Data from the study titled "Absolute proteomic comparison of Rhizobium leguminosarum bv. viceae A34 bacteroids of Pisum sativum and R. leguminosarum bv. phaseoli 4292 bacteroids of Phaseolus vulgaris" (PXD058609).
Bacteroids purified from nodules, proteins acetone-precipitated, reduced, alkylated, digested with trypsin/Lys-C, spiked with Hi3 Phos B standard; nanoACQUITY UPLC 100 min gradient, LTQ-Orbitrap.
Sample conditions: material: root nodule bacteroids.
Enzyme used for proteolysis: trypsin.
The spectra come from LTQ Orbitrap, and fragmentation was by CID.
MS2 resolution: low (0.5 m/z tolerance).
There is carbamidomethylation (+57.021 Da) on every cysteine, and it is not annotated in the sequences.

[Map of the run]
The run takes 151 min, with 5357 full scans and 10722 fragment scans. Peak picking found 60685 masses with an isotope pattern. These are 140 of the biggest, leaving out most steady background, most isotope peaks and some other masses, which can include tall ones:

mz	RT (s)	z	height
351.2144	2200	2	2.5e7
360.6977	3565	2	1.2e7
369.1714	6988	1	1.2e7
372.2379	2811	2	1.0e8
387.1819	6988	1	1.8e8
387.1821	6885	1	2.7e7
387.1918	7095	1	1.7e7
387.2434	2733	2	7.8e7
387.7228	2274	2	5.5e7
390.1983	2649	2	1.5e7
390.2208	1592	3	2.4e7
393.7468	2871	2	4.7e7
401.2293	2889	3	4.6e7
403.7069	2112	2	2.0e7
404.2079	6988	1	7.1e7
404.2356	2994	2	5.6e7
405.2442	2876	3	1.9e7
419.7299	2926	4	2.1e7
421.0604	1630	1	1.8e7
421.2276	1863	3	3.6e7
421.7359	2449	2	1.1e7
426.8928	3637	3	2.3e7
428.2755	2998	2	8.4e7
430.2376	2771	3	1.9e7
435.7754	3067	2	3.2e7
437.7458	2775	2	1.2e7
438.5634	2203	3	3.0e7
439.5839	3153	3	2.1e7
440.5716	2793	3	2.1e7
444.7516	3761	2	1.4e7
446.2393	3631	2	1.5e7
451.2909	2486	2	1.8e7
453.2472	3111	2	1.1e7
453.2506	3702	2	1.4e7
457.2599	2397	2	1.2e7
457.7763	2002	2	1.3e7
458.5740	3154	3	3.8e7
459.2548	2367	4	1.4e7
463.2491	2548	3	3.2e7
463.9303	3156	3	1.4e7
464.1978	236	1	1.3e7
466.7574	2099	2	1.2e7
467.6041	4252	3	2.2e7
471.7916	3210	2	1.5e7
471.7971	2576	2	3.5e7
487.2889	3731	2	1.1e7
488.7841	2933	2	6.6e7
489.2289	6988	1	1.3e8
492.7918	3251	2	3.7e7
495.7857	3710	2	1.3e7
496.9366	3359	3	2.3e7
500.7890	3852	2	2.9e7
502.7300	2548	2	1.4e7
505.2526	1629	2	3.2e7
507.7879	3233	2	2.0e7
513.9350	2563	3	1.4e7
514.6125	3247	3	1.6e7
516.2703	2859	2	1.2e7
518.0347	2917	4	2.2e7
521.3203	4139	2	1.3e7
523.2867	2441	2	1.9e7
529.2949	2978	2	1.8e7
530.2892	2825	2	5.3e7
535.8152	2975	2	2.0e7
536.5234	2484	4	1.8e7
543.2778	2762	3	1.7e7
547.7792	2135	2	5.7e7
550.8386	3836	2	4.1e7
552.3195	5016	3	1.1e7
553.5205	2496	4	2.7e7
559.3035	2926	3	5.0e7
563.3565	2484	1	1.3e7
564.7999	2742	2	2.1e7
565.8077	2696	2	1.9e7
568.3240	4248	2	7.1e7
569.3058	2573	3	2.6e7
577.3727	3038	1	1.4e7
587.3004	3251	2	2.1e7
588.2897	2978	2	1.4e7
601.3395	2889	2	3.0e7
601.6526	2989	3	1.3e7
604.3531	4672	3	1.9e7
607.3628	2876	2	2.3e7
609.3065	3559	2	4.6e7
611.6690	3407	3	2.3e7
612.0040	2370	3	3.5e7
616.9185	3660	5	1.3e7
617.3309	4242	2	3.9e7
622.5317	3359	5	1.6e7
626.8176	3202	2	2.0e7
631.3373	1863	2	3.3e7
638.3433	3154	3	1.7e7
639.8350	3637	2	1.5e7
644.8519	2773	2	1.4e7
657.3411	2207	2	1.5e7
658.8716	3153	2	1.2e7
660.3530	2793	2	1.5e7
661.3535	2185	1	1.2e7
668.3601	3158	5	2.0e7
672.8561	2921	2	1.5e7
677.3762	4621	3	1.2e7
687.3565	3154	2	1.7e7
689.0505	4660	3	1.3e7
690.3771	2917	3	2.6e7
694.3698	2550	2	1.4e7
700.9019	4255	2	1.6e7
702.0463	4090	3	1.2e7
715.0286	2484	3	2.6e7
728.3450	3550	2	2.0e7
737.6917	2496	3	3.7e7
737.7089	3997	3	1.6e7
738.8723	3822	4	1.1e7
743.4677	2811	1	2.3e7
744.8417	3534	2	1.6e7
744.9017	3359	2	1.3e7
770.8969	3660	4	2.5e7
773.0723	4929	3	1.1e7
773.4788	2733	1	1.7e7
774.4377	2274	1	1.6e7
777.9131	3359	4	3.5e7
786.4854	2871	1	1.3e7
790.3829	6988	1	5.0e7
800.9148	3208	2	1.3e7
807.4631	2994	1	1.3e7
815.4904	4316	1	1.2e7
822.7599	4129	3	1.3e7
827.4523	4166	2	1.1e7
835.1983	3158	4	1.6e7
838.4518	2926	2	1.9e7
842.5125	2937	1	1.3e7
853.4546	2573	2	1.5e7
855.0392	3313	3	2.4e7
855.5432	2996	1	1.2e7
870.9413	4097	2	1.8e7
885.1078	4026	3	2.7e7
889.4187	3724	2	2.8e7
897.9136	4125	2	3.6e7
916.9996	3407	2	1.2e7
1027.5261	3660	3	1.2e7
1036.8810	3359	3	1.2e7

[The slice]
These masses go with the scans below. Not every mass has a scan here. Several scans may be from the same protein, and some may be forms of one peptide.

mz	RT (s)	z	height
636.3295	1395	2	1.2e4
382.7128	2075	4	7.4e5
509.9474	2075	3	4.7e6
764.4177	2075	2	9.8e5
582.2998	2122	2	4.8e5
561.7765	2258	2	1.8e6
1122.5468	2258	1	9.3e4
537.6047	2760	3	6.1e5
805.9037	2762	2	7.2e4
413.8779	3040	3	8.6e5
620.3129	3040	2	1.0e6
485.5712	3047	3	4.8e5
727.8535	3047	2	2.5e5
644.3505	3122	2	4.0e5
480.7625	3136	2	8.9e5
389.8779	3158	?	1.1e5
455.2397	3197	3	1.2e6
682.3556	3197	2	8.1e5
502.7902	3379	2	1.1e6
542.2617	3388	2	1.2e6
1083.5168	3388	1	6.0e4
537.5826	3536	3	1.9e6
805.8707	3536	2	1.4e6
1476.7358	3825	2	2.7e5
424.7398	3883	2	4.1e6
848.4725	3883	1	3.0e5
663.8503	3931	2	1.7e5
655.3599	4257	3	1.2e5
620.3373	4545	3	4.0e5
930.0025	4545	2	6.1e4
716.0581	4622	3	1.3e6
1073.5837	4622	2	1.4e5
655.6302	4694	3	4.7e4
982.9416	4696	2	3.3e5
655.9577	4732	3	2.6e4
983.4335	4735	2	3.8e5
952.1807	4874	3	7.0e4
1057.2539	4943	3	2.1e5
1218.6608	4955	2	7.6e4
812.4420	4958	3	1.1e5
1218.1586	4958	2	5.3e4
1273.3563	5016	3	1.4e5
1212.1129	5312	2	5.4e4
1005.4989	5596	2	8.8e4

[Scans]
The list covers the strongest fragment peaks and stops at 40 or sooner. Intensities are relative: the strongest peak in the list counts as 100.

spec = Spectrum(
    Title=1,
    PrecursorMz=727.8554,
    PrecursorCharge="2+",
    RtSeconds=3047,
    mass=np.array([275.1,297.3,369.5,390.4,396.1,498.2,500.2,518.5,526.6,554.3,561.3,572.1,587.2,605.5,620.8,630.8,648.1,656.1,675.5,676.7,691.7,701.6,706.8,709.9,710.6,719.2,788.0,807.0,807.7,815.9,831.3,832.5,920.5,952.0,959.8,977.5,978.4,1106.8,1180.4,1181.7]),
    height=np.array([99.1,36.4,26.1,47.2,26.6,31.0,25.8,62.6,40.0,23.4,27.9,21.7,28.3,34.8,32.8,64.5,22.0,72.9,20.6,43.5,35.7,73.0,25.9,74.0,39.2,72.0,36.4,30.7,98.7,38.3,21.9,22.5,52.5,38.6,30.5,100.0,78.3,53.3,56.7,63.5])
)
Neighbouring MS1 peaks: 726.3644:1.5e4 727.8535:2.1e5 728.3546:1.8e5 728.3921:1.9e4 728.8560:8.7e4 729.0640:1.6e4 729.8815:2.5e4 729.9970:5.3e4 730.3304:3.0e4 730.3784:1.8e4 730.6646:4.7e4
Matched peaks: 275.1 y3 | 390.4 y4 | 518.5 y5 | 605.5 y6 | 807.7 y8 | 920.5 y9 | 977.5 y10 | 1106.8 y11 | 656.1 y13^2 | 1180.4 b12 | 675.5 y14-18^2 | 832.5 b9-18 | 719.2 p-18^2 | 978.4 y10 isotope
Proposed sequence: SGGFEGLAMSKDGAK
Estimated confidence: 0.99
Other contenders: none

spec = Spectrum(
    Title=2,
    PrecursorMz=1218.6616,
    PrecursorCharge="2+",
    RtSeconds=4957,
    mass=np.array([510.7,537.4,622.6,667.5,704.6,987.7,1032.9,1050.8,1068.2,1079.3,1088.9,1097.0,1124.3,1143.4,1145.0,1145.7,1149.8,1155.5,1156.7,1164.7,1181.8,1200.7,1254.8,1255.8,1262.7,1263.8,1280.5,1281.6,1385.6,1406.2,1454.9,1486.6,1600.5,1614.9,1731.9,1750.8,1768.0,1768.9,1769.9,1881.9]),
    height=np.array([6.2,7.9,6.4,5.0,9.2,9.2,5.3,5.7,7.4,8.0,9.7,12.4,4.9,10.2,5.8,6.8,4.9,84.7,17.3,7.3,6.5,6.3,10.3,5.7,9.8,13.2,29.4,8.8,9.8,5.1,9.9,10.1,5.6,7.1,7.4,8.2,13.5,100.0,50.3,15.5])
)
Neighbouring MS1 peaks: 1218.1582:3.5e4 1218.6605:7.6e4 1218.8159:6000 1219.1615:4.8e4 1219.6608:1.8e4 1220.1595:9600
Matched peaks: 704.6 y6 | 987.7 y9 | 1155.5 y11 | 1254.8 y12 | 1385.6 y13 | 1486.6 y14 | 1768.9 y17 | 1881.9 y18 | 667.5 b7 | 1181.8 b12 | 1280.5 b13 | 1731.9 b18 | 1750.8 y17-18 | 537.4 b6-17 | 1164.7 b12-17 | 1262.7 b13-18 | 1263.8 b13-17 | 1255.8 y12 isotope | 1281.6 b13 isotope | 1769.9 y17 isotope
Proposed sequence: LAGQAILPANTMVPAPADAPEFLK at M+1
Estimated confidence: 0.90
Other contenders: none

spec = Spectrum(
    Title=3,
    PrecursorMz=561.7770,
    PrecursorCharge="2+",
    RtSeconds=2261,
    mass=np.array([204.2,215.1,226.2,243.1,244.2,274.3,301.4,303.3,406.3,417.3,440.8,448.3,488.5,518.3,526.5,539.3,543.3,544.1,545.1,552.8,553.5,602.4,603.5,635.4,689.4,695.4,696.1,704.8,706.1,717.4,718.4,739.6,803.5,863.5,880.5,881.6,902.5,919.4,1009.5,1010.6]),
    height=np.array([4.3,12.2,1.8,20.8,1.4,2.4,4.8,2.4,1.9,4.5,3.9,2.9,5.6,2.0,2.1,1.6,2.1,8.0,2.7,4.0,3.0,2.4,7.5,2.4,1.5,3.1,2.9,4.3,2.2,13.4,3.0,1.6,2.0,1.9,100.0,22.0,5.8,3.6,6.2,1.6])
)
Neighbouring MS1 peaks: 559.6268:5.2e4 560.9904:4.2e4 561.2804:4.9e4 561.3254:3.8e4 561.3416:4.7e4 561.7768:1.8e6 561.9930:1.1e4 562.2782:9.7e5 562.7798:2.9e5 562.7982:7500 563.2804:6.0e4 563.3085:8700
Matched peaks: 204.2 y2 | 303.3 y3 | 417.3 y4 | 603.5 y6 | 717.4 y7 | 880.5 y8 | 440.8 y8^2 | 1009.5 y9 | 243.1 b2 | 406.3 b3 | 635.4 b5 | 919.4 b8 | 689.4 b6-17 | 902.5 b8-17 | 215.1 a2 | 552.8 p-18^2 | 718.4 y7 isotope | 881.6 y8 isotope | 1010.6 y9 isotope
Proposed sequence: IEYNDANVGK
Estimated confidence: 0.99
Other contenders: none

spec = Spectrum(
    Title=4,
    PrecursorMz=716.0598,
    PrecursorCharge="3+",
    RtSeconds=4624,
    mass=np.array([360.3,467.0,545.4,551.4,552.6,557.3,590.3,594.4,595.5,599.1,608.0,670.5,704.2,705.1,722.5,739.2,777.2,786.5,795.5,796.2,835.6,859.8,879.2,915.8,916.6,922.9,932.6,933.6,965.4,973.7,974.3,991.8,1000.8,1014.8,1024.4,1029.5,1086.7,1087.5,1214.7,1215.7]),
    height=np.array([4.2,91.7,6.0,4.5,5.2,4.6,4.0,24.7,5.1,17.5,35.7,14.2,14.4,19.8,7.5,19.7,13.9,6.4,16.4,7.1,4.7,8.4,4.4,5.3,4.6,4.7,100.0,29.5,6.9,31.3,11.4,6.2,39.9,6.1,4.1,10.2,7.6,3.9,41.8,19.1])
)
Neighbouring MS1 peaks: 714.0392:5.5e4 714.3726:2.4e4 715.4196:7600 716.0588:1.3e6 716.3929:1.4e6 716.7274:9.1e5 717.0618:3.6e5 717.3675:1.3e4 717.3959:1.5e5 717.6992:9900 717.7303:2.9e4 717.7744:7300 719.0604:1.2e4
Matched peaks: 594.4 y6 | 722.5 y7 | 835.6 y8 | 932.6 y9 | 467.0 y9^2 | 739.2 y14^2 | 795.5 y15^2 | 859.8 y16^2 | 973.7 y18^2 | 1024.4 y19^2 | 557.3 b5 | 670.5 b6 | 1029.5 b9 | 1086.7 b10 | 1214.7 b11 | 608.0 b11^2 | 777.2 b14^2 | 879.2 b16^2 | 1000.8 b19^2 | 786.5 y15-18^2 | 599.1 b11-18^2 | 704.2 b13-18^2 | 991.8 b19-18^2 | 595.5 y6 isotope | 933.6 y9 isotope | 1215.7 b11 isotope
Proposed sequence: VTDLKLPFDGQPIQGFSGVK
Estimated confidence: 0.99
Other contenders: none

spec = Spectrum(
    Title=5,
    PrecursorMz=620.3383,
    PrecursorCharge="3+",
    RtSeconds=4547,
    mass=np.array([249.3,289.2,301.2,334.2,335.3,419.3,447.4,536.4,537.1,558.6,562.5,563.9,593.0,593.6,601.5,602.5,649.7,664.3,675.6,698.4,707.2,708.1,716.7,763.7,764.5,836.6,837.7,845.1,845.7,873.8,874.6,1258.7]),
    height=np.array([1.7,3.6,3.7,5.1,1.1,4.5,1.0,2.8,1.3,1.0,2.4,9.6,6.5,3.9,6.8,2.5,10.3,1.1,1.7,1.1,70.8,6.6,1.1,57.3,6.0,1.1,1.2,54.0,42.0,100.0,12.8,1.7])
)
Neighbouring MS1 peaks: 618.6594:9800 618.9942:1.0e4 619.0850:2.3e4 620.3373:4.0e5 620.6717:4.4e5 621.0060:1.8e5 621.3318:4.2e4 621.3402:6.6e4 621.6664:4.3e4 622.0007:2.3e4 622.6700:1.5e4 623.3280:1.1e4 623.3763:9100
Matched peaks: 601.5 y5 | 301.2 y5^2 | 536.4 y9^2 | 593.0 y10^2 | 649.7 y11^2 | 707.2 y12^2 | 763.7 y13^2 | 845.1 y14^2 | 873.8 y15^2 | 334.2 b3 | 447.4 b4 | 562.5 b5 | 1258.7 b11 | 419.3 a4 | 602.5 y5 isotope
Proposed sequence: IGYIDLLNIQDPDNKK
Estimated confidence: 0.99
Other contenders: none

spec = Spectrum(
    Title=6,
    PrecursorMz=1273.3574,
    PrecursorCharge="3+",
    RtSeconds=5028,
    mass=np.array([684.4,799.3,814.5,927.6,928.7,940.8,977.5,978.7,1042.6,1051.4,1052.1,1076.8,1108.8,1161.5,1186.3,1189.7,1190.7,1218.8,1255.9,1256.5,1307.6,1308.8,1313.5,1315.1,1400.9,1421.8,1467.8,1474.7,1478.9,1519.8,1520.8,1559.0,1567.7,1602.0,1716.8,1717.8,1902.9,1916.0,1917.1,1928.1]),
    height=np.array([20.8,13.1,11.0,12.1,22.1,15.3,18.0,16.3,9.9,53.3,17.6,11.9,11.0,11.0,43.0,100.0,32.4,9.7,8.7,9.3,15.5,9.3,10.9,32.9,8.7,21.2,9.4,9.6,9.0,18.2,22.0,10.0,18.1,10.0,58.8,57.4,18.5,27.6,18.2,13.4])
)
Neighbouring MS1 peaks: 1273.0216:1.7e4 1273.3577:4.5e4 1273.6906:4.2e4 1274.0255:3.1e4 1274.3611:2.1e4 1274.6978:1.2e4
Matched peaks: 684.4 y7 | 1308.8 y13 | 1520.8 y15 | 1051.4 y21^2 | 1315.1 y26^2 | 1421.8 y28^2 | 1478.9 y29^2 | 1186.3 y35^3 | 977.5 b9 | 1189.7 b11 | 1602.0 b15 | 799.3 b23^3 | 1255.9 b24^2 | 1313.5 b25^2 | 1474.7 b28^2 | 1042.6 y21-18^2 | 1559.0 b30-18^2 | 1716.8 b33^2 or b16 | 1190.7 b11 isotope
Proposed sequence: FDTAGRLTDVIPTTLDGKPVLSPDN(deam)PLLSVPSNPAAK
Estimated confidence: 0.35
Other contenders: FDTAGRLTDVIPTTLDGKPVLSPDNPLLSVPSNPAAK at M+1 0.10
Either deamidation, or the instrument picked a heavier isotope.

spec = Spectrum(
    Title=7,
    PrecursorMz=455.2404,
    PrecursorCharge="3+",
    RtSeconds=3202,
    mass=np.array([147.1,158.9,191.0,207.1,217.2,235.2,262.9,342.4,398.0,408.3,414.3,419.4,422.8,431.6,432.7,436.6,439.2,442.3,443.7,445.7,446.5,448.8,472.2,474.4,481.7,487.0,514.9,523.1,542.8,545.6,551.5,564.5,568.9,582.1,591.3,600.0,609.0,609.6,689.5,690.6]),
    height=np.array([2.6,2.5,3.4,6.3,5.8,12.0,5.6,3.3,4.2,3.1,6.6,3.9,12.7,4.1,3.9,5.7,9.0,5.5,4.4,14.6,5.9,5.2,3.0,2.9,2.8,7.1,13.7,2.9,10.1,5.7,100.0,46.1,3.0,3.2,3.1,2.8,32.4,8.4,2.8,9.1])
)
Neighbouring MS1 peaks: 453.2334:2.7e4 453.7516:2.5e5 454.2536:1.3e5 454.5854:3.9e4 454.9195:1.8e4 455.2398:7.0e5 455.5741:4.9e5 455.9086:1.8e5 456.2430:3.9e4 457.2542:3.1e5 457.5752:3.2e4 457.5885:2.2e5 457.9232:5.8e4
Matched peaks: 147.1 y1 | 422.8 y8^2 | 551.5 y10^2 | 609.0 y11^2 | 262.9 b2 | 445.7 b8^2 | 609.6 b11^2 | 235.2 a2 | 542.8 y10-17^2 or y10-18^2 | 158.9 imm. W
Proposed sequence: FDWAGNKAEVVK
Estimated confidence: 0.98
Other contenders: none

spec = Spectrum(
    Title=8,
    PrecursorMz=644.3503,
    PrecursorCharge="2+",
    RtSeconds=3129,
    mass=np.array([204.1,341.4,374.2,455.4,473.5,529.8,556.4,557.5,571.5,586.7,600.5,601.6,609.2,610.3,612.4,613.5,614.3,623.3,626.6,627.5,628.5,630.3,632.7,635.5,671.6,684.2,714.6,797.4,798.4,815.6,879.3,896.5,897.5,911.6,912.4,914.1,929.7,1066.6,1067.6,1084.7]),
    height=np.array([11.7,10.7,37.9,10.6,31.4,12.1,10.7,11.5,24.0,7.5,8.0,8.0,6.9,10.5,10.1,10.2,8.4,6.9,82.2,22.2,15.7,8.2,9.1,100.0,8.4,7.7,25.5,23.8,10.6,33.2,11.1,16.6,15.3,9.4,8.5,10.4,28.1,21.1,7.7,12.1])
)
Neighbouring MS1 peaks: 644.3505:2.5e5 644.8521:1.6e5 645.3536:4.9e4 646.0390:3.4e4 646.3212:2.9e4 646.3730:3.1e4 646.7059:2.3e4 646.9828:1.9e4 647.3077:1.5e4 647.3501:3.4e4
Matched peaks: 204.1 y2 | 374.2 y4 | 473.5 y5 | 586.7 y6 | 714.6 y8 | 815.6 y9 | 929.7 y10 | 529.8 y11^2 | 609.2 y13^2 | 1084.7 b12 | 911.6 y10-18 | 341.4 b4-18 | 556.4 b6-18 | 557.5 b6-17 | 684.2 b8-18 | 896.5 b10-18 | 1066.6 b12-18 | 455.4 b5-18 or y5-18 | 635.5 p-18^2
Proposed sequence: AGTENTAGIVGLGK
Estimated confidence: 0.99
Other contenders: none

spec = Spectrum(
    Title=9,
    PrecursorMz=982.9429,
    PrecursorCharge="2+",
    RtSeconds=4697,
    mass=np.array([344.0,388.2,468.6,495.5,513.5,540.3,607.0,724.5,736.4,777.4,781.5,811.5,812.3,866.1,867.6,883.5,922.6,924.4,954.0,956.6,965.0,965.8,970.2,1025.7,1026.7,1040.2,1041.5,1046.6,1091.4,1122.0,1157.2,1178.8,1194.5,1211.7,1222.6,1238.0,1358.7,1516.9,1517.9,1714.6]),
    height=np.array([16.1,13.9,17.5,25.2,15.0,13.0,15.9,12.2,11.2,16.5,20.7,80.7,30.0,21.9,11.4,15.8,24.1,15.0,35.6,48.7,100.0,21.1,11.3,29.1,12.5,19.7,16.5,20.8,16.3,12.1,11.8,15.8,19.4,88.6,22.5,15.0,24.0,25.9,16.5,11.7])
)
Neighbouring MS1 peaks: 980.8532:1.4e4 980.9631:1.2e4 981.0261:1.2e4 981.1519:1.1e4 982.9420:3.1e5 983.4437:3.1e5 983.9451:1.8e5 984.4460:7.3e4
Matched peaks: 495.5 y5 | 724.5 y7 | 811.5 y8 | 924.4 y9 | 1025.7 y10 | 513.5 y10^2 | 1211.7 y11 | 1358.7 y12 | 1516.9 y14 | 736.4 b7-18 | 922.6 b8-18 | 812.3 y8 isotope | 1026.7 y10 isotope | 1517.9 y14 isotope
Proposed sequence: TMTDGTFWTLSDNGFGSK
Estimated confidence: 0.90
Other contenders: none

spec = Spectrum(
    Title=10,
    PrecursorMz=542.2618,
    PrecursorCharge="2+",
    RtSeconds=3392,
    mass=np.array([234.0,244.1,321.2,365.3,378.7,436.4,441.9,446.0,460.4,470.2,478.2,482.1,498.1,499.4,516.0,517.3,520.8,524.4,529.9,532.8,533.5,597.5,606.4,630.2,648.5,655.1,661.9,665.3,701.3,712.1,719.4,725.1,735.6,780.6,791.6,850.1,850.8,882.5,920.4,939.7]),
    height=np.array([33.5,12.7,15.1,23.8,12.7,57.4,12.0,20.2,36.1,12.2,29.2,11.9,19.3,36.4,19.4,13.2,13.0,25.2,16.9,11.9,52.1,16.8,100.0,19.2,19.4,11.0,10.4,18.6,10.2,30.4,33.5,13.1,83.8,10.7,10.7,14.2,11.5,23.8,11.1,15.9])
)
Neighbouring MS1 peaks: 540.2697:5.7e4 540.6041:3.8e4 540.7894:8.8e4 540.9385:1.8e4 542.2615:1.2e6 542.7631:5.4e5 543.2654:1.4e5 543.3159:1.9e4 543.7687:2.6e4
Compared with scan 1, the neutral mass is about 371.19 Da lighter. Shifted by that mass, divided by the ion's charge: that scan's y6 to 234.0 (y2 here), y8 to 436.4 (y4 here), y10 to 606.4 (y6 here), y11 to 735.6 (y7 here), y13^2 to 470.2 (y9^2 here).
Matched peaks: 234.0 y2 | 365.3 y3 | 436.4 y4 | 606.4 y6 | 735.6 y7 | 882.5 y8 | 441.9 y8^2 | 939.7 y9 | 470.2 y9^2 | 478.2 b5 | 648.5 b7 | 719.4 b8 | 517.3 b6-18 | 630.2 b7-18 | 701.3 b8-18 | 321.2 a4 | 533.5 p-18^2
Proposed sequence: SGGFEGLAMSK
Estimated confidence: 0.99
Other contenders: none

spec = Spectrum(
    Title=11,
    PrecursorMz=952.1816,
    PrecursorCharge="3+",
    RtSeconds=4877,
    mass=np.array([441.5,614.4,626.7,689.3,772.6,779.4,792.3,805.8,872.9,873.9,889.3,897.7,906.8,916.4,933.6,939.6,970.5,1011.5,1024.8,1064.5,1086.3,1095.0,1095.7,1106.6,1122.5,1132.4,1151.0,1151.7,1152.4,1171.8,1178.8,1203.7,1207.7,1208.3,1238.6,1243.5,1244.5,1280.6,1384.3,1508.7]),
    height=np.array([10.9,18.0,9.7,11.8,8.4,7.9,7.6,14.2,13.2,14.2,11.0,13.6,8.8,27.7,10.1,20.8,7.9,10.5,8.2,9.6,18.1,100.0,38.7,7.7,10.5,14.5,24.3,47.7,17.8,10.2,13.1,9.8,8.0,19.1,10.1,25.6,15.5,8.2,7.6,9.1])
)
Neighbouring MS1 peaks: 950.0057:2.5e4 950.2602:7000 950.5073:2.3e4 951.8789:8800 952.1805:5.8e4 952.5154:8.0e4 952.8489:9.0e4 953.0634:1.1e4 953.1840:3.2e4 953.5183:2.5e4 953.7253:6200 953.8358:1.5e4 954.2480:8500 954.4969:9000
Matched peaks: 1238.6 y11 | 1095.0 y21^2 | 1151.0 y22^2 | 1207.7 y23^2 | 805.8 y23^3 | 1243.5 y24^2 | 1280.6 b13 | 689.3 b14^2 | 1106.6 y10-17
Proposed sequence: LAGQAILPANTMVPAPADAPEFLKYAGK
Estimated confidence: 0.60
Other contenders: none

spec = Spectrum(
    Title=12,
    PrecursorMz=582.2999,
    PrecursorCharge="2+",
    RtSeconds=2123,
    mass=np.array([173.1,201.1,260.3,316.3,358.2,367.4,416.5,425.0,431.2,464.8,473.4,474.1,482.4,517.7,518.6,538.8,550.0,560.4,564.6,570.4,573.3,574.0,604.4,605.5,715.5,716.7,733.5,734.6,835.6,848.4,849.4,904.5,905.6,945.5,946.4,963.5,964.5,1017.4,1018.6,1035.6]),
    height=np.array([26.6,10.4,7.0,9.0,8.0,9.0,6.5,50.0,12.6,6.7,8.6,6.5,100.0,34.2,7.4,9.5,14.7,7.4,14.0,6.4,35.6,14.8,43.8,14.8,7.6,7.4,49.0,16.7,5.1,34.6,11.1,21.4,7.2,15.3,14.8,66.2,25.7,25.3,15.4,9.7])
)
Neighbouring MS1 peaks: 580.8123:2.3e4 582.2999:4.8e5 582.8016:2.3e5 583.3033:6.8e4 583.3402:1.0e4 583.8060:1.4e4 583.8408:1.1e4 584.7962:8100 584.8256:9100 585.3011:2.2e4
Matched peaks: 260.3 y2 | 416.5 y3 | 517.7 y4 | 604.4 y5 | 733.5 y6 | 367.4 y6^2 | 848.4 y7 | 425.0 y7^2 | 963.5 y8 | 482.4 y8^2 | 538.8 y9^2 | 201.1 b2 | 316.3 b3 | 431.2 b4 | 560.4 b5 | 904.5 b8 | 1017.4 b9 | 715.5 y6-18 | 358.2 y6-18^2 | 945.5 y8-18 | 473.4 y8-18^2 | 173.1 a2 | 573.3 p-18^2 | 518.6 y4 isotope | 605.5 y5 isotope | 734.6 y6 isotope | 849.4 y7 isotope | 905.6 b8 isotope | 964.5 y8 isotope | 1018.6 b9 isotope
Proposed sequence: SIDDESTRLK
Estimated confidence: 0.99
Other contenders: none

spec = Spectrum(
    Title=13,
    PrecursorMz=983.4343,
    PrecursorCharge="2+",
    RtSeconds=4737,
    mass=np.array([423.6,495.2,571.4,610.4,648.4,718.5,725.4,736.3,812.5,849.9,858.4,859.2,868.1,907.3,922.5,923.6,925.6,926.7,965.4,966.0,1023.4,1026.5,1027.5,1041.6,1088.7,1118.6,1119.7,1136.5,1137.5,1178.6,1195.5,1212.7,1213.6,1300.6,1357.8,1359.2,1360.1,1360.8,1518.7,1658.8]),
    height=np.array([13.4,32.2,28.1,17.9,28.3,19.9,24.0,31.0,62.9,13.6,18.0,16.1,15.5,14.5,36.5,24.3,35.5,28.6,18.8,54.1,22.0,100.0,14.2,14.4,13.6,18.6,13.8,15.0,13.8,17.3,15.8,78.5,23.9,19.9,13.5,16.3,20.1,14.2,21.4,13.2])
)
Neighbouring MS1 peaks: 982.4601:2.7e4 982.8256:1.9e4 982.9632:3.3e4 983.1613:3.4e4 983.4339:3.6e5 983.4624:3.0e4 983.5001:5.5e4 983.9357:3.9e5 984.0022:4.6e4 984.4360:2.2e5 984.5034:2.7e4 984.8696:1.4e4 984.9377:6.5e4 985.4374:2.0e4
Matched peaks: 495.2 y5 | 610.4 y6 | 725.4 y7 | 812.5 y8 | 925.6 y9 | 1026.5 y10 | 1212.7 y11 | 1041.6 b9 | 1195.5 y11-17 | 736.3 b7-18 | 922.5 b8-18 | 1023.4 b9-18 | 1136.5 b10-18 | 1658.8 b15-17 | 923.6 b8-18 isotope | 1027.5 y10 isotope | 1213.6 y11 isotope
Proposed sequence: TMTDGTFWTLSDN(deam)GFGSK
Estimated confidence: 0.85
Other contenders: none

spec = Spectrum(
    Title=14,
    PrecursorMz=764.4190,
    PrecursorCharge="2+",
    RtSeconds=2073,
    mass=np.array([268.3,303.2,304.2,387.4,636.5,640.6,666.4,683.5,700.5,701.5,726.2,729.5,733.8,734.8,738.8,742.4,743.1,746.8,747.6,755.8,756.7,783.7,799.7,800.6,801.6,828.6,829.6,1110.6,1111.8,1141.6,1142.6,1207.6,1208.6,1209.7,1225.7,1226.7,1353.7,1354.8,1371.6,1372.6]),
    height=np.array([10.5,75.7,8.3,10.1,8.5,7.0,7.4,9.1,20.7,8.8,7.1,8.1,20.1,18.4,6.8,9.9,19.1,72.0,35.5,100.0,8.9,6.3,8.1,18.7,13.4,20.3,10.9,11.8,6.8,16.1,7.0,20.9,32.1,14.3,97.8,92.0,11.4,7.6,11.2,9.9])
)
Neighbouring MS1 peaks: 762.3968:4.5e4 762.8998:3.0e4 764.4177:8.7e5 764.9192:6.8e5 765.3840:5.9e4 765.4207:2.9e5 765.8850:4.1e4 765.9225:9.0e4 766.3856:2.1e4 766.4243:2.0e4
Matched peaks: 303.2 y3 | 700.5 y7 | 1141.6 y12 | 1371.6 y14 | 387.4 b3 | 729.5 b7 | 828.6 b8 | 1110.6 b11 | 1225.7 b12 | 1353.7 b14 | 1207.6 b12-18 | 1208.6 b12-17 | 755.8 p-18^2 | 701.5 y7 isotope | 829.6 b8 isotope | 1111.8 b11 isotope | 1142.6 y12 isotope | 1209.7 b12-17 isotope | 1226.7 b12 isotope | 1372.6 y14 isotope
Proposed sequence: RTEALGTVPGKDGAR
Estimated confidence: 0.99
Other contenders: none

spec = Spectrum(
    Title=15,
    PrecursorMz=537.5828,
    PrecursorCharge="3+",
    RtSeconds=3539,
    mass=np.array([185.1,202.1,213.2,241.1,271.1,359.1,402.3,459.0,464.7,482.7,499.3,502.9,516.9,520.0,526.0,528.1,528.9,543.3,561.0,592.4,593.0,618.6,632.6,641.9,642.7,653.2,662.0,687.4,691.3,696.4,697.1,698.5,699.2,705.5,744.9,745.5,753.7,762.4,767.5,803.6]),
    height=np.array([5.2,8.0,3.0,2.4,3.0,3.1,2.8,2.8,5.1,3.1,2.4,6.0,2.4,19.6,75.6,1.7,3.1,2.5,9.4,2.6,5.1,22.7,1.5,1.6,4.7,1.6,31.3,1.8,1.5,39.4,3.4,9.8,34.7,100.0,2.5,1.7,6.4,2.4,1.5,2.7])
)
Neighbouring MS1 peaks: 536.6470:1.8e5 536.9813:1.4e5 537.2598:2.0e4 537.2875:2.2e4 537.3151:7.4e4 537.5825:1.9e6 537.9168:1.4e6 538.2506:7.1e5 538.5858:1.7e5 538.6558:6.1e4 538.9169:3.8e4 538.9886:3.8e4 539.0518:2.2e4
Matched peaks: 543.3 y4 | 402.3 y6^2 | 561.0 y9^2 | 618.6 y10^2 | 662.0 y11^2 | 705.5 y12^2 | 762.4 y13^2 | 202.1 b2 | 696.4 y12-18^2 | 185.1 b2-17 | 271.1 b3-18 | 359.1 b4-17 | 526.0 b10-18^2
Proposed sequence: SNSSDSMVFLHQMK
Estimated confidence: 0.99
Other contenders: none

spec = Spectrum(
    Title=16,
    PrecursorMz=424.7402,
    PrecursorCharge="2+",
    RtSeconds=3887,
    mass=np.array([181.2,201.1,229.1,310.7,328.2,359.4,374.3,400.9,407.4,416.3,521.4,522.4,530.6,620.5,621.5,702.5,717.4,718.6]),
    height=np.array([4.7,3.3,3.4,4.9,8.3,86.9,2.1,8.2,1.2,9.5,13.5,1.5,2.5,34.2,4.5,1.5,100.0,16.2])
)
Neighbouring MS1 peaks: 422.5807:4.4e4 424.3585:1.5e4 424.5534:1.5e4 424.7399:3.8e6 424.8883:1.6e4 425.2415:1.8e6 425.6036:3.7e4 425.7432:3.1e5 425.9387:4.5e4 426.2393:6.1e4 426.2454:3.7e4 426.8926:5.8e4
Matched peaks: 374.3 y3 | 521.4 y4 | 620.5 y5 | 310.7 y5^2 | 717.4 y6 | 359.4 y6^2 | 229.1 b2 | 328.2 b3 | 702.5 b6 | 201.1 a2 | 522.4 y4 isotope | 621.5 y5 isotope | 718.6 y6 isotope
Proposed sequence: MPVFNLK
Estimated confidence: 0.95
Other contenders: none

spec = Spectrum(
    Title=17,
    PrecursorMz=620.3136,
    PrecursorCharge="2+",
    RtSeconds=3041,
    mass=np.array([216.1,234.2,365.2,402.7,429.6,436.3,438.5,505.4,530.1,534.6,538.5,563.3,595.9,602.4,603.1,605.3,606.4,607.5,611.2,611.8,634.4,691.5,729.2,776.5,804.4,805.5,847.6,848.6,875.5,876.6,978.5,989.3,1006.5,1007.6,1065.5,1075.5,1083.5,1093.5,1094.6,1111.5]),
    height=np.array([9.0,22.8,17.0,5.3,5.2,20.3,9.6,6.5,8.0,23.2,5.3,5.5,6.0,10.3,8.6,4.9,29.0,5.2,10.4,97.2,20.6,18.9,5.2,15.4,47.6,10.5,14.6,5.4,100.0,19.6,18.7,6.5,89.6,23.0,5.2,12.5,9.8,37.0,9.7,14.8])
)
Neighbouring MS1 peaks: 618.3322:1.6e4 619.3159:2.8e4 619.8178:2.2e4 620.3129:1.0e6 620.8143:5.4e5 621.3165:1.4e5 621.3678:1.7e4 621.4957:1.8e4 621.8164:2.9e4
Relative to scan 10, this peptide measures about 156.10 Da heavier. Shared peaks include that scan's y2, y3, y4 and y6. Moved by the same mass: that scan's b5 to 634.4 (b6 here), b7 to 804.4 (b8 here), b8 to 875.5 (b9 here).
Matched peaks: 234.2 y2 | 365.2 y3 | 436.3 y4 | 606.4 y6 | 1083.5 y11 | 505.4 b5 | 634.4 b6 | 691.5 b7 | 804.4 b8 | 402.7 b8^2 | 875.5 b9 | 438.5 b9^2 | 1006.5 b10 | 1093.5 b11 | 1075.5 b11-18 | 216.1 a2 or y2-18 | 978.5 y10-18 or a10 | 611.2 p-18^2 | 607.5 y6 isotope | 805.5 b8 isotope | 876.6 b9 isotope | 1007.6 b10 isotope | 1094.6 b11 isotope
Proposed sequence: RSGGFEGLAMSK
Estimated confidence: 0.99
Other contenders: none

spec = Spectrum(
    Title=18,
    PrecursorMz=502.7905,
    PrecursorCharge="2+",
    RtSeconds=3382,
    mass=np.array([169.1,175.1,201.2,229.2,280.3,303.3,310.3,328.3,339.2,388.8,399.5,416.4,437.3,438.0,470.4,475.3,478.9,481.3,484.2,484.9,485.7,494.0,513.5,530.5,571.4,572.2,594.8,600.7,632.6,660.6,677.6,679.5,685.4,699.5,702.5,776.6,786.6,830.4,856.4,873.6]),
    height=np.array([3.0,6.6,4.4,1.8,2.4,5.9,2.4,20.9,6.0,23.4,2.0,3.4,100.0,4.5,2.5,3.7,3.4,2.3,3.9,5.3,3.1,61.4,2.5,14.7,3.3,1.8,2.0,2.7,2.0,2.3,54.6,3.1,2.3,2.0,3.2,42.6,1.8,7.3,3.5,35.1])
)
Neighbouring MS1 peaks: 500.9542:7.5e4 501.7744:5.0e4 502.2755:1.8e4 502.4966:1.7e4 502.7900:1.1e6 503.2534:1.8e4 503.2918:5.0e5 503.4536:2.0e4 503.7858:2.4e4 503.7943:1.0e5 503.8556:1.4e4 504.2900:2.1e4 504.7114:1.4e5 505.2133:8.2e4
Against scan 16, the neutral mass is about 156.10 Da heavier. Recurring here: that scan's b2, b3 and b6. Shifted by that mass, divided by the ion's charge: scan 16's y3 to 530.5 (y4 here), y4 to 677.6 (y5 here), y5 to 776.6 (y6 here), y5^2 to 388.8 (y6^2 here), y6 to 873.6 (y7 here).
Matched peaks: 175.1 y1 | 303.3 y2 | 416.4 y3 | 530.5 y4 | 677.6 y5 | 776.6 y6 | 388.8 y6^2 | 873.6 y7 | 437.3 y7^2 | 229.2 b2 | 328.3 b3 | 475.3 b4 | 702.5 b6 | 399.5 y3-17 | 513.5 y4-17 | 660.6 y5-17 | 310.3 b3-18 | 571.4 b5-18 | 685.4 b6-17 | 201.2 a2 | 494.0 p-18^2
Proposed sequence: MPVFNLKR
Estimated confidence: 0.99
Other contenders: none

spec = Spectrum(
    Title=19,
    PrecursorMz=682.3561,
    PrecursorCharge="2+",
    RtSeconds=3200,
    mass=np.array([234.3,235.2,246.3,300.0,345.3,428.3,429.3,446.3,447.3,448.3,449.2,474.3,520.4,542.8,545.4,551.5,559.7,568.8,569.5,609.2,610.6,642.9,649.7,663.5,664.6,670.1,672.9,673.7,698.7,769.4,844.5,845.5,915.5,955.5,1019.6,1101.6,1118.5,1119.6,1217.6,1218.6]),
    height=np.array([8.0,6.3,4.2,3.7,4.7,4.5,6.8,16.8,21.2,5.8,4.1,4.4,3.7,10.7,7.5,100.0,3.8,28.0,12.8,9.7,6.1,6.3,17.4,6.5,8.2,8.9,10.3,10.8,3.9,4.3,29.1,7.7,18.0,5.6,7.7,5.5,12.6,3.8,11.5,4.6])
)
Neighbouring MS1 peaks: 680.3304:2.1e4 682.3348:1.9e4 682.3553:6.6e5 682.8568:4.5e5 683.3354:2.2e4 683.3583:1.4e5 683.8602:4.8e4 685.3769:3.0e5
Matched peaks: 246.3 y2 | 345.3 y3 | 474.3 y4 | 545.4 y5 | 844.5 y8 | 915.5 y9 | 551.5 y10^2 | 520.4 b4 | 1019.6 b9 | 1118.5 b10 | 1217.6 b11 | 769.4 y7-18 | 609.2 y11^2 or b11^2 | 845.5 y8 isotope | 1119.6 b10 isotope | 1218.6 b11 isotope
Proposed sequence: FDWAGNKAEVVK
Estimated confidence: 0.99
Other contenders: none

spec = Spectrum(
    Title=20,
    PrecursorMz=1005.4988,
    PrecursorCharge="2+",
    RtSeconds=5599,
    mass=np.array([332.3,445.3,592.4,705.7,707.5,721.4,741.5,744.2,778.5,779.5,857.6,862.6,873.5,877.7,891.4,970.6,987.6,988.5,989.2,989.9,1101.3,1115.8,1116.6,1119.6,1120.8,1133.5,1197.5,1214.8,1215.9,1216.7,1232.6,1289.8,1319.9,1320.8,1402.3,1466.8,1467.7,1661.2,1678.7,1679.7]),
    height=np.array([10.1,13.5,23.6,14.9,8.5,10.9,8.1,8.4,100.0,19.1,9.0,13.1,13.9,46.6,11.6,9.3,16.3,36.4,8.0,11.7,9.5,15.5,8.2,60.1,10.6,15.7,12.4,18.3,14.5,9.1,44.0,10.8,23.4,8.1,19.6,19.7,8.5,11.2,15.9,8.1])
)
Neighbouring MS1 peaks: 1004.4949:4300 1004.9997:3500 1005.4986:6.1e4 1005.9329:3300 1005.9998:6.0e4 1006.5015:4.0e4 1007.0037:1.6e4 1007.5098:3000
Matched peaks: 332.3 y3 | 445.3 y4 | 592.4 y5 | 721.4 y6 | 778.5 y7 | 877.7 y8 | 1119.6 y10 | 1319.9 y12 | 1466.8 y13 | 891.4 b8 | 1133.5 b10 | 1289.8 b12 | 1678.7 b15 | 988.5 y9-18 | 873.5 b8-18 | 987.6 b9-17 | 1232.6 y11 or b11 | 779.5 y7 isotope | 1120.8 y10 isotope | 1320.8 y12 isotope | 1467.7 y13 isotope | 1679.7 b15 isotope
Proposed sequence: ADNNEFSLLEVGEFLNAK
Estimated confidence: 0.50
Other contenders: ADNNEFSLIEVGEFLNAK 0.50
The sequence fits with Ile and with Leu.

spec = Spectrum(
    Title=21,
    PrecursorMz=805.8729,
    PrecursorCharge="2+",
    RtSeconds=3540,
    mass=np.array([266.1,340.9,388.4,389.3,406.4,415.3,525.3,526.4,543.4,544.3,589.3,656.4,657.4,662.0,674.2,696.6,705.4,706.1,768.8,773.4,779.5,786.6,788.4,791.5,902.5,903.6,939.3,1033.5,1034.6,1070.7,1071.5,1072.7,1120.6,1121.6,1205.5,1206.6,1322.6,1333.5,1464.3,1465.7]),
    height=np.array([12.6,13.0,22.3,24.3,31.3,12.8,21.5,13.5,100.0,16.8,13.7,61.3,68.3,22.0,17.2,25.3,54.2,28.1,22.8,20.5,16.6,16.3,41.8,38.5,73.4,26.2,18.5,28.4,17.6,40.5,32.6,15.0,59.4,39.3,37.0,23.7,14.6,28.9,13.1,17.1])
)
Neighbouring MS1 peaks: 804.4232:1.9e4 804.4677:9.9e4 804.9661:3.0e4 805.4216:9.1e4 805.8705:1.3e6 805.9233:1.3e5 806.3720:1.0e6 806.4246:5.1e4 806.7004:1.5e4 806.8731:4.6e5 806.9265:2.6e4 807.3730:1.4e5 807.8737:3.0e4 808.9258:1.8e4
The same neutral mass as scan 15, in a different charge state and at about the same time. Recurring here: scan 15's y4, y11^2 and y12^2.
Matched peaks: 406.4 y3 | 543.4 y4 | 656.4 y5 | 902.5 y7 | 1033.5 y8 | 1120.6 y9 | 1322.6 y11 | 662.0 y11^2 | 705.4 y12^2 | 1205.5 b11 | 1333.5 b12 | 388.4 y3-18 | 389.3 y3-17 | 525.3 y4-18 | 786.6 y6-17 | 696.6 y12-18^2 | 544.3 y4 isotope | 903.6 y7 isotope | 1034.6 y8 isotope | 1121.6 y9 isotope | 1206.6 b11 isotope
Proposed sequence: SNSSDSMVFLHQMK
Estimated confidence: 0.99
Other contenders: none

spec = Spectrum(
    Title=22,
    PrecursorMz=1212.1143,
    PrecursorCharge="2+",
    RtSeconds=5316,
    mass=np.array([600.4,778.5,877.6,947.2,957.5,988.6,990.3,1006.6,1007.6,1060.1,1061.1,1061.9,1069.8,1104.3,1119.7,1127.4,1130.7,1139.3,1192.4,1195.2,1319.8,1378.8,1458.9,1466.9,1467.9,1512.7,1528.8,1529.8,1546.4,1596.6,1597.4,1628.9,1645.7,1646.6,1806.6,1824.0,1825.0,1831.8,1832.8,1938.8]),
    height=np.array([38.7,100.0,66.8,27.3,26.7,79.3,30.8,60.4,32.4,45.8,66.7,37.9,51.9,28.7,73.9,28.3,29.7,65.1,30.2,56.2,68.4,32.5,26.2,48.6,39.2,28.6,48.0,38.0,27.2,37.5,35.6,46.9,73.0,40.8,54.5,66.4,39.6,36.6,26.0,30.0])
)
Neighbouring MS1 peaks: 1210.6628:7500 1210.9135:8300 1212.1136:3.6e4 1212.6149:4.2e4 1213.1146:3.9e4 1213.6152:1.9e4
Matched peaks: 778.5 y7 | 877.6 y8 | 1006.6 y9 | 1119.7 y10 | 1319.8 y12 | 1466.9 y13 | 1824.0 y16 | 1069.8 y19^2 | 1127.4 y20^2 | 600.4 b6 | 957.5 b9 | 1831.8 b17 | 990.3 b18^2 | 1139.3 b21^2 | 1528.8 b14-18 | 1007.6 y9 isotope | 1467.9 y13 isotope | 1529.8 b14-18 isotope | 1825.0 y16 isotope | 1832.8 b17 isotope
Proposed sequence: AVDKADNNEFSLLEVGEFLNAK
Estimated confidence: 0.50
Other contenders: AVDKADNNEFSLIEVGEFLNAK 0.50
The sequence fits with Ile and with Leu.

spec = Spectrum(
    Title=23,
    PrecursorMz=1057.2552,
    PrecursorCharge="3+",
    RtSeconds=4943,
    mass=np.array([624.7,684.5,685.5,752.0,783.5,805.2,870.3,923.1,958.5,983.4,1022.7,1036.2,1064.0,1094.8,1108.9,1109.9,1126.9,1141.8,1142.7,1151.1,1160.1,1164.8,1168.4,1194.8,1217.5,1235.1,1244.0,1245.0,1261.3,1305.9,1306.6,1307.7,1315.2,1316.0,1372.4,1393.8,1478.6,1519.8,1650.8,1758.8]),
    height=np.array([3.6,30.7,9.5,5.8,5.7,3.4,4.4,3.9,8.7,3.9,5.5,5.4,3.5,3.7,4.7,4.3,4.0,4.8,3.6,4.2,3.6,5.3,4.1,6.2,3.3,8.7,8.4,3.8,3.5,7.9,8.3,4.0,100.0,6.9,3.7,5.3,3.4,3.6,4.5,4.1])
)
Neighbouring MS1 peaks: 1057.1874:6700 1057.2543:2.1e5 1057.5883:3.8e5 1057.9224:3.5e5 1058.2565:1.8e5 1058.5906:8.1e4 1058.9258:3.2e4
Matched peaks: 684.5 y7 | 783.5 y8 | 983.4 y10 | 1519.8 y15 | 958.5 y19^2 | 1022.7 y20^2 | 1108.9 y22^2 | 1315.2 y26^2 | 1478.6 y29^2 | 1650.8 b16 | 1244.0 b24^2 | 1305.9 y26-18^2 | 1306.6 y26-17^2 | 923.1 b18-18^2 | 1141.8 b22-18^2 | 1235.1 b24-18^2 | 685.5 y7 isotope
Proposed sequence: LTDVIPTTLDGKPVLSPDNPLLSVPSNPAAK
Estimated confidence: 0.90
Other contenders: none

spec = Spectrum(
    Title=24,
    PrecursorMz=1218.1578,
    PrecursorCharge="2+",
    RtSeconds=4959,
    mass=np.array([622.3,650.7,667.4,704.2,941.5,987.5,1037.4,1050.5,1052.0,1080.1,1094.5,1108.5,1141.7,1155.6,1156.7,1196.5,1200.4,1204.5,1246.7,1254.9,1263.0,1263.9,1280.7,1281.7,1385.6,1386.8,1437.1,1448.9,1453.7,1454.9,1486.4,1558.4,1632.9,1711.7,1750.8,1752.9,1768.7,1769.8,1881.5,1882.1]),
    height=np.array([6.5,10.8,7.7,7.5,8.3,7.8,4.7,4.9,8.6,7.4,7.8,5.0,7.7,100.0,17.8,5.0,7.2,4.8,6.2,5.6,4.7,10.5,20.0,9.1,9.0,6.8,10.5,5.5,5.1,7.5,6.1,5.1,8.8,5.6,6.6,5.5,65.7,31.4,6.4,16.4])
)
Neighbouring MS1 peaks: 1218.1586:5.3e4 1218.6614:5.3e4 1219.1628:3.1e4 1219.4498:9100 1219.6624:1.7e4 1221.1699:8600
Matched peaks: 704.2 y6 | 987.5 y9 | 1155.6 y11 | 1385.6 y13 | 1768.7 y17 | 1882.1 y18 | 941.5 y18^2 | 667.4 b7 | 1050.5 b11 | 1280.7 b13 | 1448.9 b15 | 1750.8 y17-18 | 1263.9 b13-17 | 1156.7 y11 isotope | 1281.7 b13 isotope | 1386.8 y13 isotope | 1769.8 y17 isotope
Proposed sequence: LAGQAILPANTMVPAPADAPEFLK
Estimated confidence: 0.90
Other contenders: none

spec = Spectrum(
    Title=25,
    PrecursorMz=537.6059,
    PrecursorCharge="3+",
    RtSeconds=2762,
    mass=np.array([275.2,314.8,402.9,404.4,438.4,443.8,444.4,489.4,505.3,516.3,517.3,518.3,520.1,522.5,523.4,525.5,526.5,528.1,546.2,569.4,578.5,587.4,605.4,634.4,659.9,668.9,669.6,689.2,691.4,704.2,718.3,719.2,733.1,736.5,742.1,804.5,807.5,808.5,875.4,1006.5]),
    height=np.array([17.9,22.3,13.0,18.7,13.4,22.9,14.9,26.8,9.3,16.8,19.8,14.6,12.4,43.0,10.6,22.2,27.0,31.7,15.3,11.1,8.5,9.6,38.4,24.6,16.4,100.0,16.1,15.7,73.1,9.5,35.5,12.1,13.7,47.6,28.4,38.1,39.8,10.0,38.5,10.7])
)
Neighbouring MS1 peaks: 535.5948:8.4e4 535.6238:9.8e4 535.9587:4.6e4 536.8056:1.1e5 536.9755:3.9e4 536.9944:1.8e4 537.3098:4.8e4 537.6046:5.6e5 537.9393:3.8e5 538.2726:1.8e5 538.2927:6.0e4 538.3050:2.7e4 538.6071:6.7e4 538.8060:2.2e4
Compared with scan 1, the neutral mass is about 156.10 Da heavier. Shared peaks include that scan's y3, y6 and y8.
Matched peaks: 275.2 y3 | 605.4 y6 | 736.5 y7 | 807.5 y8 | 404.4 y8^2 | 489.4 y10^2 | 505.3 b5 | 634.4 b6 | 691.4 b7 | 804.5 b8 | 402.9 b8^2 | 438.4 b9^2 | 1006.5 b10 | 668.9 b13^2 | 733.1 b15^2 | 587.4 y6-18 | 659.9 b13-18^2 | 808.5 y8 isotope
Proposed sequence: RSGGFEGLAMSKDGAK
Estimated confidence: 0.99
Other contenders: none

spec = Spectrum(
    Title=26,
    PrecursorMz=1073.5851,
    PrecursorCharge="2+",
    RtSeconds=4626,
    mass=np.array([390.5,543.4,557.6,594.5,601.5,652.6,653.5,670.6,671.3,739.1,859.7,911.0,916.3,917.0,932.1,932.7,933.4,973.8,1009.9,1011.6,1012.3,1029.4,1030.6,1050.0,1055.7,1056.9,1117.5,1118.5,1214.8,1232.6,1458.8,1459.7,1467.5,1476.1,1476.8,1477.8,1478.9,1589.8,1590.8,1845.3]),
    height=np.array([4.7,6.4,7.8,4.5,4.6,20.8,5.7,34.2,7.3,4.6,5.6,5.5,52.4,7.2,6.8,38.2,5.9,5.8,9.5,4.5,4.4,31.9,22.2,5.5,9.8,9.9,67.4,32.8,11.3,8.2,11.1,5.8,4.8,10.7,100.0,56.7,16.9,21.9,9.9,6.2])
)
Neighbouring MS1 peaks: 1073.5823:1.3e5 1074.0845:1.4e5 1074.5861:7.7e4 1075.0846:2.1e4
The same neutral mass as scan 4, at another charge and at about the same time. Shared peaks include scan 4's b6, b9, b11, y6, y9, y14^2, y16^2 and y18^2.
Matched peaks: 594.5 y6 | 932.7 y9 | 1117.5 y11 | 1232.6 y12 | 1476.8 y14 | 739.1 y14^2 | 1589.8 y15 | 859.7 y16^2 | 916.3 y17^2 | 973.8 y18^2 | 557.6 b5 | 670.6 b6 | 1029.4 b9 | 1214.8 b11 | 1458.8 y14-18 | 652.6 b6-18 | 1011.6 b9-18 | 1012.3 b9-17 | 1030.6 b9 isotope | 1118.5 y11 isotope | 1477.8 y14 isotope | 1590.8 y15 isotope
Proposed sequence: VTDLKLPFDGQPIQGFSGVK
Estimated confidence: 0.75
Other contenders: VTDLKLPFDGQPVQGFSGIK 0.20
The evidence is split between these peptides.

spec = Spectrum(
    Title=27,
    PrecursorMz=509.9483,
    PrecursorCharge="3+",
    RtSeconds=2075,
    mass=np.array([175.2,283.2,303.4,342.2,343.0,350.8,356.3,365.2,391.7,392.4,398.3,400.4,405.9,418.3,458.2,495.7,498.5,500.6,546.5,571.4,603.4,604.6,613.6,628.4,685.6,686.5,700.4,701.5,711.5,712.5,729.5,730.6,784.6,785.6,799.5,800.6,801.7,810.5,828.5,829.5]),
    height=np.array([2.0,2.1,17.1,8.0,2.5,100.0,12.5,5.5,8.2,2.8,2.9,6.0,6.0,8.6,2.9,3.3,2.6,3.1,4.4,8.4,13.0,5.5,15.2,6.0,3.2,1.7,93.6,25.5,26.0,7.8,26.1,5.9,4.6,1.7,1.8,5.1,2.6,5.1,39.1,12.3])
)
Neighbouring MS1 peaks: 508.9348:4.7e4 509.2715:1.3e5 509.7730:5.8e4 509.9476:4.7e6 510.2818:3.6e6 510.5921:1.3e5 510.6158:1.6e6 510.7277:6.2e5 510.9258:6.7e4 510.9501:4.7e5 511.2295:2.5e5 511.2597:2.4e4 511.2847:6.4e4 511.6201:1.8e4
The same neutral mass as scan 14, at another charge and at about the same time. The peaks in common include scan 14's b7, b8, y3 and y7.
Matched peaks: 175.2 y1 | 303.4 y3 | 418.3 y4 | 546.5 y5 | 603.4 y6 | 700.4 y7 | 350.8 y7^2 | 799.5 y8 | 400.4 y8^2 | 458.2 b4 | 628.4 b6 | 729.5 b7 | 828.5 b8 | 613.6 b12^2 | 711.5 b7-18 | 356.3 b7-18^2 | 810.5 b8-18 | 405.9 b8-18^2 | 391.7 y8-17^2 or y8-18^2 | 571.4 b5 or y12^2 | 604.6 y6 isotope | 701.5 y7 isotope | 712.5 b7-18 isotope | 730.6 b7 isotope | 829.5 b8 isotope
Proposed sequence: RTEALGTVPGKDGAR
Estimated confidence: 0.99
Other contenders: none

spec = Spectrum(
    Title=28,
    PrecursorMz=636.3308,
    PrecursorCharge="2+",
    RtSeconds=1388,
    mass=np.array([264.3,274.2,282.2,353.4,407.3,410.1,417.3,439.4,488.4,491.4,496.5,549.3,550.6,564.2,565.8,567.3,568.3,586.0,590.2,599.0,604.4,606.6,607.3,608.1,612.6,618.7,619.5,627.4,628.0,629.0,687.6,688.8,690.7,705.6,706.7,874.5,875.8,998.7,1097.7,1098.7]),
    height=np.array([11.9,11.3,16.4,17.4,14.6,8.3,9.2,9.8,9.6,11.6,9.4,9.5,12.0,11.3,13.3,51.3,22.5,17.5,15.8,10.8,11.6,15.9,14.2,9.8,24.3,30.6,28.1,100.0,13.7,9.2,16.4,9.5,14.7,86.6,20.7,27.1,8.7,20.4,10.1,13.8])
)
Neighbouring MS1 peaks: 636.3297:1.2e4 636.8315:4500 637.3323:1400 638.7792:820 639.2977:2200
Matched peaks: 274.2 y2 | 604.4 y5 | 705.6 y6 | 282.2 b3 | 567.3 b6 | 998.7 b10 | 1097.7 b11 | 874.5 y8-17 | 264.3 b3-18 | 549.3 b6-18 | 353.4 y6^2 or a4 | 627.4 p-18^2 | 568.3 b6 isotope | 706.7 y6 isotope
Proposed sequence: SGHVADTSSRVR
Estimated confidence: 0.70
Other contenders: none

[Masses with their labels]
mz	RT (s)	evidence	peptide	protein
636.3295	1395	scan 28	SGHVADTSSRVR (uncertain)	Cysteine desulfurase (A0A7W9ZZ26), if the peptide is right
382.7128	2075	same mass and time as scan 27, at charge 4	RTEALGTVPGKDGAR	Glycerophosphodiester phosphodiesterase (A0A444ILI8)
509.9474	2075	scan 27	RTEALGTVPGKDGAR	Glycerophosphodiester phosphodiesterase (A0A444ILI8)
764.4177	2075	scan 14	RTEALGTVPGKDGAR	Glycerophosphodiester phosphodiesterase (A0A444ILI8)
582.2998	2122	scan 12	SIDDESTRLK	Cysteine desulfurase (A0A7W9ZZ26)
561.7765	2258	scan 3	IEYNDANVGK	Glycerophosphodiester phosphodiesterase (A0A444ILI8)
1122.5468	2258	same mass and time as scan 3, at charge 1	IEYNDANVGK	Glycerophosphodiester phosphodiesterase (A0A444ILI8)
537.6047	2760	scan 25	RSGGFEGLAMSKDGAK	Glycerophosphodiester phosphodiesterase (A0A444ILI8)
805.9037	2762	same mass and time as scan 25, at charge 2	RSGGFEGLAMSKDGAK	Glycerophosphodiester phosphodiesterase (A0A444ILI8)
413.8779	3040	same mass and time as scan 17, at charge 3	RSGGFEGLAMSK	Glycerophosphodiester phosphodiesterase (A0A444ILI8)
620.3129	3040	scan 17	RSGGFEGLAMSK	Glycerophosphodiester phosphodiesterase (A0A444ILI8)
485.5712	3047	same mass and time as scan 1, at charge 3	SGGFEGLAMSKDGAK	Glycerophosphodiester phosphodiesterase (A0A444ILI8)
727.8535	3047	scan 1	SGGFEGLAMSKDGAK	Glycerophosphodiester phosphodiesterase (A0A444ILI8)
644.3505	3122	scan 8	AGTENTAGIVGLGK	Cysteine desulfurase (A0A7W9ZZ26)
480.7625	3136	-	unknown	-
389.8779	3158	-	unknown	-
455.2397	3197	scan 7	FDWAGNKAEVVK	Glycerophosphodiester phosphodiesterase (A0A444ILI8)
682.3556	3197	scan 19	FDWAGNKAEVVK	Glycerophosphodiester phosphodiesterase (A0A444ILI8)
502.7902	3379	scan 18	MPVFNLKR	Glycerophosphodiester phosphodiesterase (A0A444ILI8)
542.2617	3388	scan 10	SGGFEGLAMSK	Glycerophosphodiester phosphodiesterase (A0A444ILI8)
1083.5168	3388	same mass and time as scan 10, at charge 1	SGGFEGLAMSK	Glycerophosphodiester phosphodiesterase (A0A444ILI8)
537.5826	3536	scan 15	SNSSDSMVFLHQMK	Glycerophosphodiester phosphodiesterase (A0A444ILI8)
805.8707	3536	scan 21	SNSSDSMVFLHQMK	Glycerophosphodiester phosphodiesterase (A0A444ILI8)
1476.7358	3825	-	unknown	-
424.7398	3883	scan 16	MPVFNLK	Glycerophosphodiester phosphodiesterase (A0A444ILI8)
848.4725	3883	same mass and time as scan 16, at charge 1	MPVFNLK	Glycerophosphodiester phosphodiesterase (A0A444ILI8)
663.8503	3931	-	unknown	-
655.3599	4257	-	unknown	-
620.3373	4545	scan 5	IGYIDLLNIQDPDNKK	Glycerophosphodiester phosphodiesterase (A0A444ILI8)
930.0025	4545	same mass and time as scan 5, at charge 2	IGYIDLLNIQDPDNKK	Glycerophosphodiester phosphodiesterase (A0A444ILI8)
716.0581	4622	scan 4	VTDLKLPFDGQPIQGFSGVK	Glycerophosphodiester phosphodiesterase (A0A444ILI8)
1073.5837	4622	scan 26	VTDLKLPFDGQPIQGFSGVK (uncertain)	Glycerophosphodiester phosphodiesterase (A0A444ILI8), if the peptide is right
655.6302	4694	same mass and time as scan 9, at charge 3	TMTDGTFWTLSDNGFGSK	Glycerophosphodiester phosphodiesterase (A0A444ILI8)
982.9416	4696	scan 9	TMTDGTFWTLSDNGFGSK	Glycerophosphodiester phosphodiesterase (A0A444ILI8)
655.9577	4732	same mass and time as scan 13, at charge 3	TMTDGTFWTLSDN(deam)GFGSK	Glycerophosphodiester phosphodiesterase (A0A444ILI8)
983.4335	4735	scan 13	TMTDGTFWTLSDN(deam)GFGSK	Glycerophosphodiester phosphodiesterase (A0A444ILI8)
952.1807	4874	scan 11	LAGQAILPANTMVPAPADAPEFLKYAGK (uncertain)	Glycerophosphodiester phosphodiesterase (A0A444ILI8), if the peptide is right
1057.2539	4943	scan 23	LTDVIPTTLDGKPVLSPDNPLLSVPSNPAAK	Glycerophosphodiester phosphodiesterase (A0A444ILI8)
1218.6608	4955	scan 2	LAGQAILPANTMVPAPADAPEFLK at M+1	Glycerophosphodiester phosphodiesterase (A0A444ILI8)
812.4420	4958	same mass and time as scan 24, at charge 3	LAGQAILPANTMVPAPADAPEFLK	Glycerophosphodiester phosphodiesterase (A0A444ILI8)
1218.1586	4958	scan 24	LAGQAILPANTMVPAPADAPEFLK	Glycerophosphodiester phosphodiesterase (A0A444ILI8)
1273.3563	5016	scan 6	FDTAGRLTDVIPTTLDGKPVLSPDN(deam)PLLSVPSNPAAK (only a guess)	Glycerophosphodiester phosphodiesterase (A0A444ILI8), if the peptide is right
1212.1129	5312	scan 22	AVDKADNNEFSLLEVGEFLNAK (I or L uncertain)	Glycerophosphodiester phosphodiesterase (A0A444ILI8)
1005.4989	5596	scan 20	ADNNEFSLLEVGEFLNAK (I or L uncertain)	Glycerophosphodiester phosphodiesterase (A0A444ILI8)

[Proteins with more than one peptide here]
- Scans 1, 2, 3, 4, 5, 7, 9, 10, 13, 14, 15, 16, 17, 18, 19, 20, 21, 22, 23, 24, 25 and 27: 17 peptides of Glycerophosphodiester phosphodiesterase (GUK36_18445, A0A444ILI8). These scans cover residues 30-53, 65-143, 204-257, 360-369, 374-389 and 431-452 of its 452 residues. Scans 6, 11 and 26 may belong here too.
- Scans 8 and 12: 2 peptides of Cysteine desulfurase (GGE66_006465, A0A7W9ZZ26). These scans cover residues 236-249 and 257-266 of its 398 residues. Scan 28 may belong here too.